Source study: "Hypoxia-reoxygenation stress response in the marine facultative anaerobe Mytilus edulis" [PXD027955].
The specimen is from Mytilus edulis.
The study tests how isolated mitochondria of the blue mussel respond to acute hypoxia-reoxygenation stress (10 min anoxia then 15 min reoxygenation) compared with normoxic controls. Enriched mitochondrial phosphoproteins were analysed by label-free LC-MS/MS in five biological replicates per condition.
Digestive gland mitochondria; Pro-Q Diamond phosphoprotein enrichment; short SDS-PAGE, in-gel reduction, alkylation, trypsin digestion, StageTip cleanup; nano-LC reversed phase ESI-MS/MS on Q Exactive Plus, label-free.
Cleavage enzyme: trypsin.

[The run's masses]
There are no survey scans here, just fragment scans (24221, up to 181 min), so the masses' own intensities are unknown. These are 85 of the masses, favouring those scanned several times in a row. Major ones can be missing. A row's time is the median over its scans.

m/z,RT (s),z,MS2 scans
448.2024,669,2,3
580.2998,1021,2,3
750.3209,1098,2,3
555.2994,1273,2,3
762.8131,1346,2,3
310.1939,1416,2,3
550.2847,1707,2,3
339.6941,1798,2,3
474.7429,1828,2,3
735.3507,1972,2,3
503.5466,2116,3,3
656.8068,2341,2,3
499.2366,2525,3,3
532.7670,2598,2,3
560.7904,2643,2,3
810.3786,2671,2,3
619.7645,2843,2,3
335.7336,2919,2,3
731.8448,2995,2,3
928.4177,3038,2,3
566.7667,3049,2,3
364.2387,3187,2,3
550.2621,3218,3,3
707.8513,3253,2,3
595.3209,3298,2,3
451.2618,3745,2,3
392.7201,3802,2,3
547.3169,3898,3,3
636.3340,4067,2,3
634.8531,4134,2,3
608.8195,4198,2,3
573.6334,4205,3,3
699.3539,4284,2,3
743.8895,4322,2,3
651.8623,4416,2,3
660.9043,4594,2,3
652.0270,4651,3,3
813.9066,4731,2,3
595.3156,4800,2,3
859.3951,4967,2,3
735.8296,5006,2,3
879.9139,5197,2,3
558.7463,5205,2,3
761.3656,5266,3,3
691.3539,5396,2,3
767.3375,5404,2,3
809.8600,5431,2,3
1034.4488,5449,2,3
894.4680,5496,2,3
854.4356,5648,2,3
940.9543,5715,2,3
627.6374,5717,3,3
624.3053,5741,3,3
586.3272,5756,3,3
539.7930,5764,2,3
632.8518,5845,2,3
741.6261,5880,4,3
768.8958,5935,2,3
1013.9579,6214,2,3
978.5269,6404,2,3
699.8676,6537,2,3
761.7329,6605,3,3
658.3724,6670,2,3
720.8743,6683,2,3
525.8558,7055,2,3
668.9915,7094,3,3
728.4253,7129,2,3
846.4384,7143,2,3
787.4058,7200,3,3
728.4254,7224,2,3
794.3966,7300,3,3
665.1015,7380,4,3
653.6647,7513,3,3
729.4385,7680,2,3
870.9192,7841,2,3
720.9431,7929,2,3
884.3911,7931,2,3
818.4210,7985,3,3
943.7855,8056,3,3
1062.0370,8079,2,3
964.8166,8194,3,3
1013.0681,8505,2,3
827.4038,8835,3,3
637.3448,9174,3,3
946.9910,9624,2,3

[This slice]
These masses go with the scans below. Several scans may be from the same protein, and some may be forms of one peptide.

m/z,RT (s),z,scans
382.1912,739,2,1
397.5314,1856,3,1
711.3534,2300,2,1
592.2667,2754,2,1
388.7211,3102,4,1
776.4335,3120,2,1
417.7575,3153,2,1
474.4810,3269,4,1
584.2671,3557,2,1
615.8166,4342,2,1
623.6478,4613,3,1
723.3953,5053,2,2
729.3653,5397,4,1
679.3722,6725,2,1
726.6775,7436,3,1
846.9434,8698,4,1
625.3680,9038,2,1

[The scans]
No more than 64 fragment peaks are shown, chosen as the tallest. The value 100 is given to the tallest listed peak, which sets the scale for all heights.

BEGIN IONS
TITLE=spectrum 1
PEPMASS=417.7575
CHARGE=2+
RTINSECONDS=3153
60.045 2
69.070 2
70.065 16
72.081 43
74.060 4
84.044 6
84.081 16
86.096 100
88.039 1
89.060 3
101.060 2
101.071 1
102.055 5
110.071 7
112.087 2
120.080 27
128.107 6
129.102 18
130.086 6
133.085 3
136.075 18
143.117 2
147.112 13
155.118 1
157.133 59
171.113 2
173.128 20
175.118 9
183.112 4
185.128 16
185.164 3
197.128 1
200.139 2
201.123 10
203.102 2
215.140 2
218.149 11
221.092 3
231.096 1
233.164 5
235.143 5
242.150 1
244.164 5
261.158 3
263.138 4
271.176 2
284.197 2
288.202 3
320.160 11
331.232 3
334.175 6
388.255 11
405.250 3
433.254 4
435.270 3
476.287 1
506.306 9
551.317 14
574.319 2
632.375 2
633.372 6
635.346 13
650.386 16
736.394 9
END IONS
Peak labels: 147.112 [y1], 218.149 [y2], 331.232 [y3], 388.255 [y4], 551.317 [y5], 650.386 [y6], 185.128 [b2], 284.197 [b3], 129.102 [y1-H2O], 130.086 [y1-NH3], 200.139 [y2-H2O], 201.123 [y2-NH3], 157.133 [a2], 143.117 [int GL-CO], 171.113 [int GL], 221.092 [int YG], 235.143 [int VY-CO], 242.150 [int GLA], 263.138 [int VY], 320.160 [int VYG], 334.175 [int YGL], 72.081 [immonium V], 84.081 [immonium K-NH3], 86.096 [immonium L/I], 136.075 [immonium Y]
Peptide call: AIVYGLAK (secure)
Protein: inositol-phosphate phosphatase (MEDL_39721, A0A8S3T057)

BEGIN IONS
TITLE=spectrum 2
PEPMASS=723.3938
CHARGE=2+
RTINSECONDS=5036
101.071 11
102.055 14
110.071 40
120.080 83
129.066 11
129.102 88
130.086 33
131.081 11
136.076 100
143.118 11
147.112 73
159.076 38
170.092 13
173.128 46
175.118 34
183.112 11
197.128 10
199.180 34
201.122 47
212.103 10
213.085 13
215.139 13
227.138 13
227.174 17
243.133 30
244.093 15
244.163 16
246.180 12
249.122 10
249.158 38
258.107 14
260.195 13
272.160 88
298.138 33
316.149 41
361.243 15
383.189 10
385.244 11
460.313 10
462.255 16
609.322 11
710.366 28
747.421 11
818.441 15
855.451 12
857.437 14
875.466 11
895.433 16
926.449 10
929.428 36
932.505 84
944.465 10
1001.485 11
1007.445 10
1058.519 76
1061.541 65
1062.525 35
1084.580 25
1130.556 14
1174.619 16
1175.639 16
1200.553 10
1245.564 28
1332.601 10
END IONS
Peak labels: 147.112 [y1], 260.195 [y2], 361.243 [y3], 460.313 [y4], 747.421 [y7], 875.466 [y9], 932.505 [y10], 1061.541 [y11], 1174.619 [y12], 159.076 [b2], 272.160 [b3], 385.244 [b4], 857.437 [b10], 129.102 [y1-H2O], 130.086 [y1-NH3], 131.081 [a2], 244.163 [a3], 244.093 [int EGG], 102.055 [immonium E]
Peptide call: TGLLEGGASAEVTLK (secure)
Protein: Pyruvate kinase (MEDL_53070, A0A8S3U4G4)

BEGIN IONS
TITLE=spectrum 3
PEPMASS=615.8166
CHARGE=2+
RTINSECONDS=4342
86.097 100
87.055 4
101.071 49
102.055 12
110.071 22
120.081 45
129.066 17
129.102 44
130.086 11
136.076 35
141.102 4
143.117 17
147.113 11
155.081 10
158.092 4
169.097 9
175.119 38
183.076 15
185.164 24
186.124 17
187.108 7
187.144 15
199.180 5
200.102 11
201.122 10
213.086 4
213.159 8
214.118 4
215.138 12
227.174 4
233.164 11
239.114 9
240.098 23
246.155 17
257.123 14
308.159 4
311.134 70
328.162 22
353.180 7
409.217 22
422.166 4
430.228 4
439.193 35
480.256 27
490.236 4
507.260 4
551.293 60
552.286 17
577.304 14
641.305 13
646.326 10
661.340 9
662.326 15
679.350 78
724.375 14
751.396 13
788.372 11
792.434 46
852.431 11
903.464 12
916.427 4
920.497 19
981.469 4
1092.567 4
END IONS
Peak labels: 175.119 [y1], 246.155 [y2], 409.217 [y3], 480.256 [y4], 551.293 [y5], 679.350 [y6], 792.434 [y7], 920.497 [y8], 183.076 [b2], 311.134 [b3], 439.193 [b4], 158.092 [y1-NH3], 903.464 [y8-NH3], 422.166 [b4-NH3], 662.326 [b6-H2O], 155.081 [a2], 200.102 [int AQ], 257.123 [int QQ], 328.162 [int AQQ], 86.097 [immonium L/I], 101.071 [immonium Q], 136.076 [immonium Y]
Peptide call: (pyro)-QAQQLQAAYAR (secure)
Protein: Pyruvate kinase (MEDL_53070, A0A8S3U4G4)

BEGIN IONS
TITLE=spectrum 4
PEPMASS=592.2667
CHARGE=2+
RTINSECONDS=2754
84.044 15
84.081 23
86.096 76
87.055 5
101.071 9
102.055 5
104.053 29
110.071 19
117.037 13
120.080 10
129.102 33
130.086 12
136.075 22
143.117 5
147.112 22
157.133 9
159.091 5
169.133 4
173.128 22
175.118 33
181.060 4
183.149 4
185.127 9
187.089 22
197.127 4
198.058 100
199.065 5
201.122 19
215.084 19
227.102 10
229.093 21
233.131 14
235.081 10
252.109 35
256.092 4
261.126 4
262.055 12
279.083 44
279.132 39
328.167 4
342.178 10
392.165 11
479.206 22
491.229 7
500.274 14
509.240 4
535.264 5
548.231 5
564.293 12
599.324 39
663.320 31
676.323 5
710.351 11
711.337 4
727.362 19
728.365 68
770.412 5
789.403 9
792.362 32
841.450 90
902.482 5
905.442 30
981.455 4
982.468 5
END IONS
Peak labels: 175.118 [y1], 663.320 [y6], 792.362 [y7], 905.442 [y8], 279.083 [b2], 392.165 [b3], 599.324 [y6-CH4SO], 728.365 [y7-CH4SO], 841.450 [y8-CH4SO], 215.084 [b2-CH4SO], 328.167 [b3-CH4SO], 84.044 [immonium E-H2O], 86.096 [immonium L/I], 87.055 [immonium N], 102.055 [immonium E], 104.053 [immonium M]
Peptide call: MM(ox)IEGM(ox)NVAR (favoured); or M(ox)MIEGM(ox)NVAR (outside chance)
Too few site-determining ions to place the modification firmly.
Protein: Pyruvate kinase (MEDL_53070, A0A8S3U4G4)

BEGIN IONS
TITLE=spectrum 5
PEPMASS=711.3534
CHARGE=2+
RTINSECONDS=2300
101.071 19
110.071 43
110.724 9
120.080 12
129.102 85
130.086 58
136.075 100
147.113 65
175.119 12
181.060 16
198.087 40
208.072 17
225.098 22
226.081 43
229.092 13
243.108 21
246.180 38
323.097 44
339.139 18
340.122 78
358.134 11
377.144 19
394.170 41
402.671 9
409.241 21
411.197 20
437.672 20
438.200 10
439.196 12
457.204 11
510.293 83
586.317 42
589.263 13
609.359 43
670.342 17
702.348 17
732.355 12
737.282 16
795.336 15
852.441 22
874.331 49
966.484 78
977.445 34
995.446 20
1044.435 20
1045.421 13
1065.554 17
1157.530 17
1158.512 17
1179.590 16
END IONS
Peak labels: 147.113 [y1], 246.180 [y2], 409.241 [y3], 510.293 [y4], 609.359 [y5], 852.441 [y7], 966.484 [y8], 1065.554 [y9], 1179.590 [y10], 243.108 [b2], 129.102 [y1-H2O], 130.086 [y1-NH3], 225.098 [b2-H2O], 226.081 [b2-NH3], 339.139 [b3-H2O], 340.122 [b3-NH3], 439.196 [b4-NH3], 795.336 [b7-H2O], 995.446 [b9-H2O], 1158.512 [b10-H2O], 101.071 [a1], 702.348 [precursor-H2O 2+], 229.092 [int NN], 358.134 [int NNE], 457.204 [int VNNE], 136.075 [immonium Y]
Peptide call: QNNVNNEVTYVK (secure)
Protein: FAD-dependent oxidoreductase domain-containing protein 1 (MEDL_65694, A0A8S3V7X6)

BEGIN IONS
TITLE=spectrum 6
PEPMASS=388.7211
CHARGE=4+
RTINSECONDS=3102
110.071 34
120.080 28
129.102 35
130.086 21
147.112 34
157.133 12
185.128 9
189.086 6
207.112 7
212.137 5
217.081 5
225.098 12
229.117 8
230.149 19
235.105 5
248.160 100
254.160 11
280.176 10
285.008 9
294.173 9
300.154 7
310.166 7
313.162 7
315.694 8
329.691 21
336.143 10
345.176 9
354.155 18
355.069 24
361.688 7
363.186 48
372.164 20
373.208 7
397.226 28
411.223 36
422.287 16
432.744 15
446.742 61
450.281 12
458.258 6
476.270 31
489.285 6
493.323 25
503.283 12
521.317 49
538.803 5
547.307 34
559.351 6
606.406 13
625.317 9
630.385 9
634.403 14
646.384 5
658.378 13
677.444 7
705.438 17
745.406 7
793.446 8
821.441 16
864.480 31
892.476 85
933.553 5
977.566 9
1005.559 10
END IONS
Peak labels: 147.112 [y1], 248.160 [y2], 363.186 [y3], 476.270 [y4], 547.307 [y5], 235.105 [b2], 372.164 [b3], 625.317 [b5], 313.162 [b5 2+], 361.688 [b6 2+], 821.441 [b7], 411.223 [b7 2+], 892.476 [b8], 446.742 [b8 2+], 1005.559 [b9], 503.283 [b9 2+], 538.803 [b10 2+], 129.102 [y1-H2O], 130.086 [y1-NH3], 230.149 [y2-H2O], 345.176 [y3-H2O], 458.258 [y4-H2O], 354.155 [b3-H2O], 207.112 [a2], 793.446 [a7], 864.480 [a8], 977.566 [a9], 157.133 [int AI-CO], 185.128 [int AI], 189.086 [int DT-CO], 217.081 [int DT], 225.098 [int SH], 229.117 [int LD], 254.160 [int PR], 300.154 [int ALD], 450.281 [int PRPV], 521.317 [int PRPVA], 634.403 [int PRPVAI], 110.071 [immonium H], 120.080 [immonium F]
Peptide call: FSHPRPVAIALDTK (secure)
Protein: Pyruvate kinase (MEDL_53070, A0A8S3U4G4)

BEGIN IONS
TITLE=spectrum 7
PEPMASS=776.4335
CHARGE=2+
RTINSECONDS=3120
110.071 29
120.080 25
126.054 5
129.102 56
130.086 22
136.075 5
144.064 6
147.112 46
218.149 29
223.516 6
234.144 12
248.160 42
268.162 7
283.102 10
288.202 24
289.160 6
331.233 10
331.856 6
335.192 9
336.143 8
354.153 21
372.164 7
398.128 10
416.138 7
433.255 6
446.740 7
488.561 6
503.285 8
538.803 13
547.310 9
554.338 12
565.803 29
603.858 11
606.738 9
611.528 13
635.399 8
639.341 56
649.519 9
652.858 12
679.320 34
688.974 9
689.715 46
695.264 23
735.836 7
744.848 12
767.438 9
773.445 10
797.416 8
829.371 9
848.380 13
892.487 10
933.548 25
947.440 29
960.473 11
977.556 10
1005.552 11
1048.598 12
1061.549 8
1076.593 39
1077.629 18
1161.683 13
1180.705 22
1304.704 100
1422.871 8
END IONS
Same neutral mass as scan 6, at another charge and at about the same time. The peaks in common include scan 6's b8, b8 2+, b9, b9 2+, b10 2+, y1, y2 and y5.
Peak labels: 147.112 [y1], 248.160 [y2], 547.310 [y5], 1180.705 [y11], 372.164 [b3], 892.487 [b8], 446.740 [b8 2+], 1005.552 [b9], 503.285 [b9 2+], 1076.593 [b10], 538.803 [b10 2+], 1304.704 [b12], 652.858 [b12 2+], 129.102 [y1-H2O], 130.086 [y1-NH3], 354.153 [b3-H2O], 1048.598 [a10], 767.438 [precursor-H2O 2+], 110.071 [immonium H], 120.080 [immonium F]
Peptide call: FSHPRPVAIALDTK (probable)
Protein: Pyruvate kinase (MEDL_53070, A0A8S3U4G4)

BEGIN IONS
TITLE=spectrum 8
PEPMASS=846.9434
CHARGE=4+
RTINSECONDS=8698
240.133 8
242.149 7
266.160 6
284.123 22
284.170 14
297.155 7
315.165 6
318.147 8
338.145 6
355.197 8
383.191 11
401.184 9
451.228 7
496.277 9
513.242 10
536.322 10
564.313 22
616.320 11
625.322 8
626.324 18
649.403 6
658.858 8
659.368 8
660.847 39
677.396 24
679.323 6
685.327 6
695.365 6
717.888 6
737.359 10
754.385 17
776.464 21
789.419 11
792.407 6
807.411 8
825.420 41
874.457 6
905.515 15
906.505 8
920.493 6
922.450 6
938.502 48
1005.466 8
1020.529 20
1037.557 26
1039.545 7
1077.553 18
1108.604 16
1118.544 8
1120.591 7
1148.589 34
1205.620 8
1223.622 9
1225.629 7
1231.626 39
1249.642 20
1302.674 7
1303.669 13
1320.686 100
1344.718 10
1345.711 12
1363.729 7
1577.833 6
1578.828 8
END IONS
Peak labels: 284.170 [y2], 513.242 [y4], 626.324 [y5], 754.385 [y6], 825.420 [y7], 938.502 [y8], 1037.557 [y9], 1108.604 [y10], 1223.622 [y11], 1320.686 [y12], 660.847 [y12 2+], 1577.833 [y15], 789.419 [y15 2+], 874.457 [y17 2+], 564.313 [b5], 677.396 [b6], 776.464 [b7], 905.515 [b8], 1020.529 [b9], 1077.553 [b10], 1148.589 [b11], 1249.642 [b12], 625.322 [b12 2+], 266.160 [y2-H2O], 737.359 [y6-NH3], 807.411 [y7-H2O], 920.493 [y8-H2O], 1205.620 [y11-H2O], 1302.674 [y12-H2O], 1303.669 [y12-NH3], 1231.626 [b12-H2O], 616.320 [b12-H2O 2+], 1344.718 [b13-H2O], 649.403 [a6], 1120.591 [a11], 242.149 [int LQ], 284.123 [int PDA], 315.165 [int GIGS], 318.147 [int M(ox)GI], 338.145 [int AEH], 355.197 [int GSIP], 383.191 [int PDAV], 451.228 [int IAEH], 496.277 [int PDAVL], 1345.711 [b13-H2O 13C], 1578.828 [y15 13C]
Peptide call: LIAEHLVEDGATLQM(ox)GIGSIPDAVLAQLNDHK (secure)
Protein: 4-hydroxybutyrate coenzyme A transferase (MEDL_55371, A0A8S3UIK1)

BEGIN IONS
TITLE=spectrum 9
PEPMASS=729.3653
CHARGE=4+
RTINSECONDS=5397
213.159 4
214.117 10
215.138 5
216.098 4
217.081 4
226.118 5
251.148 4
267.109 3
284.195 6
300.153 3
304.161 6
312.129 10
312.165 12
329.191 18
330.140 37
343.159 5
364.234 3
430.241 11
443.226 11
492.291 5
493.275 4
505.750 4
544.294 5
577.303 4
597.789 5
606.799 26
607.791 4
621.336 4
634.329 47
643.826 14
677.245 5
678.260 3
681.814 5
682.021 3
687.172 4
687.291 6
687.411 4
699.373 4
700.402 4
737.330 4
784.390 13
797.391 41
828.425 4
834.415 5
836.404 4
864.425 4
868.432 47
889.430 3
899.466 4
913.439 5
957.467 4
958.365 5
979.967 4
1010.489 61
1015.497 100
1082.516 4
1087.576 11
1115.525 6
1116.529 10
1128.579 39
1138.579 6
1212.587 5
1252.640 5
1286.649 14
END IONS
Peak labels: 492.291 [y4], 621.336 [y5], 784.390 [y6], 913.439 [y7], 1010.489 [y8], 505.750 [y8 2+], 1138.579 [y9], 836.404 [y14 2+], 979.967 [y17 2+], 1286.649 [y22 2+], 643.826 [y22 4+], 214.117 [b2], 343.159 [b3], 699.373 [b13 2+]
Peptide call: NVELLHIHTEGPGTYN(deam)KPEYEGIFR (favoured)
Protein: 4-hydroxybutyrate coenzyme A transferase (MEDL_55371, A0A8S3UIK1), if the peptide is right

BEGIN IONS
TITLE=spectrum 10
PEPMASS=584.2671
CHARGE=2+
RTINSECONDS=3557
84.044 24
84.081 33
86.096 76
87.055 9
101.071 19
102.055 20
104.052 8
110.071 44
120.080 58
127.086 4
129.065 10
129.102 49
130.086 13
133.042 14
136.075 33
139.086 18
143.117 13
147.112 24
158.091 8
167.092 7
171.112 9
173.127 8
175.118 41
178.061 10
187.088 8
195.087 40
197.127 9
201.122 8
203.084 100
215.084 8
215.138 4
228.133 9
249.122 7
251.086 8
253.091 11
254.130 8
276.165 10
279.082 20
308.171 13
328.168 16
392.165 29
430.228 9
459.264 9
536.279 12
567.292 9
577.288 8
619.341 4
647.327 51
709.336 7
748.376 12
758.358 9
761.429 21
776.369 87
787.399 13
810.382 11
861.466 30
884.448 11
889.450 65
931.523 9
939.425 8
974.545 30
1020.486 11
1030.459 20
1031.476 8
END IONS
Peak labels: 175.118 [y1], 459.264 [y4], 647.327 [y6], 776.369 [y7], 889.450 [y8], 1020.486 [y9], 279.082 [b2], 392.165 [b3], 158.091 [y1-NH3], 758.358 [y7-H2O], 215.084 [b2-CH4SO], 328.168 [b3-CH4SO], 251.086 [a2], 84.044 [immonium E-H2O], 86.096 [immonium L/I], 87.055 [immonium N], 102.055 [immonium E], 104.052 [immonium M]
Peptide call: M(ox)MIEGMNVAR (probable); or MM(ox)IEGMNVAR (outside chance)
Too few site-determining ions to place the modification firmly.
Protein: Pyruvate kinase (MEDL_53070, A0A8S3U4G4)

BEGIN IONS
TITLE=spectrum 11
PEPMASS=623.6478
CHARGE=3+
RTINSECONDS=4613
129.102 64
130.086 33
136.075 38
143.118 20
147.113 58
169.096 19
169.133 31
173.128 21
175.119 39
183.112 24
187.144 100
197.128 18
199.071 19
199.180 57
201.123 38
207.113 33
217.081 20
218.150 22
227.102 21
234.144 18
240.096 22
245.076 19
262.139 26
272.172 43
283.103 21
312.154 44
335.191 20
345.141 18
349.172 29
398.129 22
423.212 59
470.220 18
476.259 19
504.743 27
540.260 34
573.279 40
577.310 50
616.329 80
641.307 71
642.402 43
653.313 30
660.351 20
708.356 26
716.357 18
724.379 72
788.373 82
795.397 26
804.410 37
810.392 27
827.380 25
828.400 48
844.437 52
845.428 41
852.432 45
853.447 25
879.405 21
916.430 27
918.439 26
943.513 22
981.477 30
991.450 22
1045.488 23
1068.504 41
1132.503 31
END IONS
Peak labels: 147.113 [y1], 262.139 [y2], 349.172 [y3], 616.329 [y6], 844.437 [y8], 943.513 [y9], 573.279 [b5], 828.400 [b8], 129.102 [y1-H2O], 130.086 [y1-NH3], 169.096 [b2-NH3], 810.392 [b8-H2O], 795.397 [b16-NH3 2+], 312.154 [int PVD], 470.220 [int PAVSD]
Peptide call: KGC(cam)NLPGTPVDLPAVSDK picked at isotope +1 (uncertain)
Protein: Pyruvate kinase (MEDL_53070, A0A8S3U4G4), if the peptide is right

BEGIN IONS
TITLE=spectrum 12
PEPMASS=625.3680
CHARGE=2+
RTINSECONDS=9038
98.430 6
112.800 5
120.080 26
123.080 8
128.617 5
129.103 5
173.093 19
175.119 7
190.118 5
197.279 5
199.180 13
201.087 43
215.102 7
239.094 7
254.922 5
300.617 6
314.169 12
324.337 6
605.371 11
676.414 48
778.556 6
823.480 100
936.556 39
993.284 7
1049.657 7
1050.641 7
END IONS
Peak labels: 175.119 [y1], 605.371 [y5], 676.414 [y6], 823.480 [y7], 936.556 [y8], 1049.657 [y9], 201.087 [b2], 314.169 [b3], 173.093 [a2], 120.080 [immonium F]
Peptide call: EALIFAFLGLR (secure)
Protein: AnmK (MEDL_815, A0A8S3PPN7)

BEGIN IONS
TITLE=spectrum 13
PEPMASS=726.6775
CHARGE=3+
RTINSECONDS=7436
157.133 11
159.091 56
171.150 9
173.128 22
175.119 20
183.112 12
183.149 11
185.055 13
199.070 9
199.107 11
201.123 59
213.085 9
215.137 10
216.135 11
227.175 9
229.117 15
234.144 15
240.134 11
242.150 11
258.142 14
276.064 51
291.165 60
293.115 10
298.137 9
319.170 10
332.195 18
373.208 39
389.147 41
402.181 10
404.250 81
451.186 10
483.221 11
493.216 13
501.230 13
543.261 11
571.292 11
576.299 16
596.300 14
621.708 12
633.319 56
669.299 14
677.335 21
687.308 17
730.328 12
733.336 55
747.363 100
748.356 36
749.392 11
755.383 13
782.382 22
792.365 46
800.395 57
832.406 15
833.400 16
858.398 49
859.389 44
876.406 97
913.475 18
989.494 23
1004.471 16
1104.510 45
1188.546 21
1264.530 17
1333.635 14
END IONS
Peak labels: 234.144 [y2], 291.165 [y3], 404.250 [y4], 576.299 [y6], 633.319 [y7], 747.363 [y8], 876.406 [y9], 989.494 [y10], 1104.510 [y11], 258.142 [b2], 501.230 [b5], 687.308 [b6], 800.395 [b7], 913.475 [b8], 1188.546 [b10], 216.135 [y2-H2O], 730.328 [y8-NH3], 858.398 [y9-H2O], 240.134 [b2-H2O], 298.137 [b3-NH3], 483.221 [b5-H2O], 669.299 [b6-H2O], 782.382 [b7-H2O], 792.365 [b14-H2O 2+], 201.123 [int DI-CO], 227.175 [int LL], 229.117 [int DI], 276.064 [int C(cam)D], 389.147 [int LC(cam)D], 159.091 [immonium W]
Peptide call: EKGADWLLC(cam)DIENGGDLGSK picked at isotope +1 (secure)
Protein: Pyruvate kinase (MEDL_53070, A0A8S3U4G4)

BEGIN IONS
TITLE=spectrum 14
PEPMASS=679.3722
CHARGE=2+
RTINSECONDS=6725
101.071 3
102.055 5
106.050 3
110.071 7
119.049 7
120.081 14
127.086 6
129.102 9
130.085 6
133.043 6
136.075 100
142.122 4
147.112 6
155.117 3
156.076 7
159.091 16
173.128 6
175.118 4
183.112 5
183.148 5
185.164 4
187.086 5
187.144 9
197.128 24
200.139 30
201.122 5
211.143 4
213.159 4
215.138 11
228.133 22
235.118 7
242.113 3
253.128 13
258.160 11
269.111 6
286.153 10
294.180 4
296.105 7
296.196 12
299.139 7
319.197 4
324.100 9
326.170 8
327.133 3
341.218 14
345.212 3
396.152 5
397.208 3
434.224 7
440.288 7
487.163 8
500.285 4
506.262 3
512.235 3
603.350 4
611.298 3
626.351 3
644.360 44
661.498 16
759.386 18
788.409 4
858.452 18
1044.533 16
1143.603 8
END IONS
Peak labels: 147.112 [y1], 319.197 [y3], 434.224 [y4], 644.360 [y6], 759.386 [y7], 858.452 [y8], 1044.533 [y9], 1143.603 [y10], 215.138 [b2], 500.285 [b4], 129.102 [y1-H2O], 130.085 [y1-NH3], 626.351 [y6-H2O], 197.128 [b2-H2O], 296.196 [b3-H2O], 187.144 [a2], 326.170 [int DPL], 397.208 [int PLDA], 159.091 [immonium W]
Peptide call: ITVWVDPLDATK (secure)
Protein: inositol-phosphate phosphatase (MEDL_39721, A0A8S3T057)

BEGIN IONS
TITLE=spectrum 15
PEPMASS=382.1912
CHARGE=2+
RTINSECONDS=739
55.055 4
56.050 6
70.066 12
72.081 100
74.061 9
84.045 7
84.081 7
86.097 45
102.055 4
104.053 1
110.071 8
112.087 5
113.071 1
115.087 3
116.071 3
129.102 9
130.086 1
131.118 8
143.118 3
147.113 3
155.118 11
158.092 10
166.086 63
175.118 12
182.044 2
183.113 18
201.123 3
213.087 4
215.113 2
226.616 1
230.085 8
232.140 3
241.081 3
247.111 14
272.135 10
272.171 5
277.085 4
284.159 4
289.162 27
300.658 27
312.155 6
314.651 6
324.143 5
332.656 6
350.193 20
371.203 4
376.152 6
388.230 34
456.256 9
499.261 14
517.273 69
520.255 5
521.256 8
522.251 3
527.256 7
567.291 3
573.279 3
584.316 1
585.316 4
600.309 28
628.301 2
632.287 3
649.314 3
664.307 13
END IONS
Peak labels: 175.118 [y1], 232.140 [y2], 289.162 [y3], 388.230 [y4], 517.273 [y5], 664.307 [y6], 332.656 [y6 2+], 247.111 [b2], 376.152 [b3], 158.092 [y1-NH3], 215.113 [y2-NH3], 272.135 [y3-NH3], 371.203 [y4-NH3], 499.261 [y5-H2O], 600.309 [y6-CH4SO], 300.658 [y6-CH4SO 2+], 324.143 [y6-NH3 2+], 183.113 [b2-CH4SO], 312.155 [b3-CH4SO], 350.193 [precursor-CH4SO 2+], 277.085 [int M(ox)E], 72.081 [immonium V], 84.045 [immonium E-H2O], 102.055 [immonium E], 104.053 [immonium M], 112.087 [immonium R-NH3]
Peptide call: VM(ox)EVGGR (secure)
Protein: Pyruvate kinase (MEDL_53070, A0A8S3U4G4)

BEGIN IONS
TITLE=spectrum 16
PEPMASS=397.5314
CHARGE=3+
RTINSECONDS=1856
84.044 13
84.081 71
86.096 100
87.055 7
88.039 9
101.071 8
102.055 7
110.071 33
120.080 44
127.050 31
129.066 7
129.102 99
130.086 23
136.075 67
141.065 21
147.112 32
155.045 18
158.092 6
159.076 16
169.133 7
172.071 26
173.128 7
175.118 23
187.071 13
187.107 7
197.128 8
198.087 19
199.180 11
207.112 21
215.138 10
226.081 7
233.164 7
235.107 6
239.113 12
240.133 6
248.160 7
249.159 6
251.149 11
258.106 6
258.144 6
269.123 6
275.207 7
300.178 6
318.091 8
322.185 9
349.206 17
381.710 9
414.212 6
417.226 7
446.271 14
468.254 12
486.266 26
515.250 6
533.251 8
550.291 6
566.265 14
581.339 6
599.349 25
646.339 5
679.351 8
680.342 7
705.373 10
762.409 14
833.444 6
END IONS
Peak labels: 147.112 [y1], 248.160 [y2], 349.206 [y3], 486.266 [y4], 599.349 [y5], 300.178 [y5 2+], 762.409 [y6], 381.710 [y6 2+], 833.444 [y7], 417.226 [y7 2+], 172.071 [b2], 129.102 [y1-H2O], 130.086 [y1-NH3], 468.254 [y4-H2O], 581.339 [y5-H2O], 155.045 [b2-NH3], 226.081 [b3-NH3], 159.076 [int AD-CO], 187.071 [int AD], 207.112 [int AY-CO], 235.107 [int AY], 239.113 [int HT], 251.149 [int LH], 258.106 [int ADA], 414.212 [int YLH], 84.081 [immonium K-NH3], 86.096 [immonium L/I], 87.055 [immonium N], 88.039 [immonium D], 110.071 [immonium H], 136.075 [immonium Y]
Peptide call: GNADAYLHTTK (secure)
Protein: inositol-phosphate phosphatase (MEDL_39721, A0A8S3T057)

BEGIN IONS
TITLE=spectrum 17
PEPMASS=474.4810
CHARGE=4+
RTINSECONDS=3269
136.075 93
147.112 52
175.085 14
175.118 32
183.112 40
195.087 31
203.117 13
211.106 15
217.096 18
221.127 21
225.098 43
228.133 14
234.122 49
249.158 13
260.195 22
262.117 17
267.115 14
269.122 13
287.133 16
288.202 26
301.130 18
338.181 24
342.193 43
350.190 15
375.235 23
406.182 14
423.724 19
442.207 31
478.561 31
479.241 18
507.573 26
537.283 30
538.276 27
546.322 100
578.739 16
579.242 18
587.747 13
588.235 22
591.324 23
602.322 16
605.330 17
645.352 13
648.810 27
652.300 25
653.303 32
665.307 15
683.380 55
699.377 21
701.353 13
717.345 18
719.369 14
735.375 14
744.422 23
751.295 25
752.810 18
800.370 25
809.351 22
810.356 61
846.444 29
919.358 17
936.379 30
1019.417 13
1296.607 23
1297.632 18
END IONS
Peak labels: 147.112 [y1], 260.195 [y2], 546.322 [y5], 683.380 [y6], 342.193 [y6 2+], 846.444 [y7], 423.724 [y7 2+], 1296.607 [y11], 648.810 [y11 2+], 717.345 [y12 2+], 478.561 [y12 3+], 507.573 [y13 3+], 228.133 [b2], 479.241 [y8-H2O 2+], 211.106 [b2-NH3], 809.351 [b14-H2O 2+], 269.122 [int GQT-H2O], 287.133 [int GQT], 136.075 [immonium Y]
Peptide call: LNFSHGTYEYHGQTIK (secure)
Protein: Pyruvate kinase (MEDL_53070, A0A8S3U4G4)

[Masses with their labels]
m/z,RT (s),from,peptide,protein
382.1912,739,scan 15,VM(ox)EVGGR,Pyruvate kinase (A0A8S3U4G4)
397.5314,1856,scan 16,GNADAYLHTTK,inositol-phosphate phosphatase (A0A8S3T057)
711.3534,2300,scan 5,QNNVNNEVTYVK,FAD-dependent oxidoreductase domain-containing protein 1 (A0A8S3V7X6)
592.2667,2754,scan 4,MM(ox)IEGM(ox)NVAR (site uncertain),Pyruvate kinase (A0A8S3U4G4)
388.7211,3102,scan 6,FSHPRPVAIALDTK,Pyruvate kinase (A0A8S3U4G4)
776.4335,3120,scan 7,FSHPRPVAIALDTK,Pyruvate kinase (A0A8S3U4G4)
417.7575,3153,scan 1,AIVYGLAK,inositol-phosphate phosphatase (A0A8S3T057)
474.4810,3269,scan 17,LNFSHGTYEYHGQTIK,Pyruvate kinase (A0A8S3U4G4)
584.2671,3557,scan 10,M(ox)MIEGMNVAR (site uncertain),Pyruvate kinase (A0A8S3U4G4)
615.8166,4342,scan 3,(pyro)-QAQQLQAAYAR,Pyruvate kinase (A0A8S3U4G4)
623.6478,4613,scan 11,KGC(cam)NLPGTPVDLPAVSDK picked at isotope +1 (uncertain),"Pyruvate kinase (A0A8S3U4G4), if the peptide is right"
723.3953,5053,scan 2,TGLLEGGASAEVTLK,Pyruvate kinase (A0A8S3U4G4)
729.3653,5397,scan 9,NVELLHIHTEGPGTYN(deam)KPEYEGIFR (uncertain),"4-hydroxybutyrate coenzyme A transferase (A0A8S3UIK1), if the peptide is right"
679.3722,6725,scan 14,ITVWVDPLDATK,inositol-phosphate phosphatase (A0A8S3T057)
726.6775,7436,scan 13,EKGADWLLC(cam)DIENGGDLGSK picked at isotope +1,Pyruvate kinase (A0A8S3U4G4)
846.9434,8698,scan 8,LIAEHLVEDGATLQM(ox)GIGSIPDAVLAQLNDHK,4-hydroxybutyrate coenzyme A transferase (A0A8S3UIK1)
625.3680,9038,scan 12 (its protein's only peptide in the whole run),EALIFAFLGLR,AnmK (A0A8S3PPN7) (rests on one peptide)

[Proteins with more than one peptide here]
- Scans 1, 14 and 16: 3 peptides of inositol-phosphate phosphatase (MEDL_39721, A0A8S3T057). These scans cover residues 96-103, 150-161 and 268-278 of its 343 residues.
- Scans 2, 3, 4, 6, 7, 10, 13, 15 and 17: 7 peptides of Pyruvate kinase (MEDL_53070, A0A8S3U4G4). These scans cover residues 140-150, 190-215, 224-237, 243-257, 289-295 and 309-328 of its 651 residues. Scan 11 may belong here too.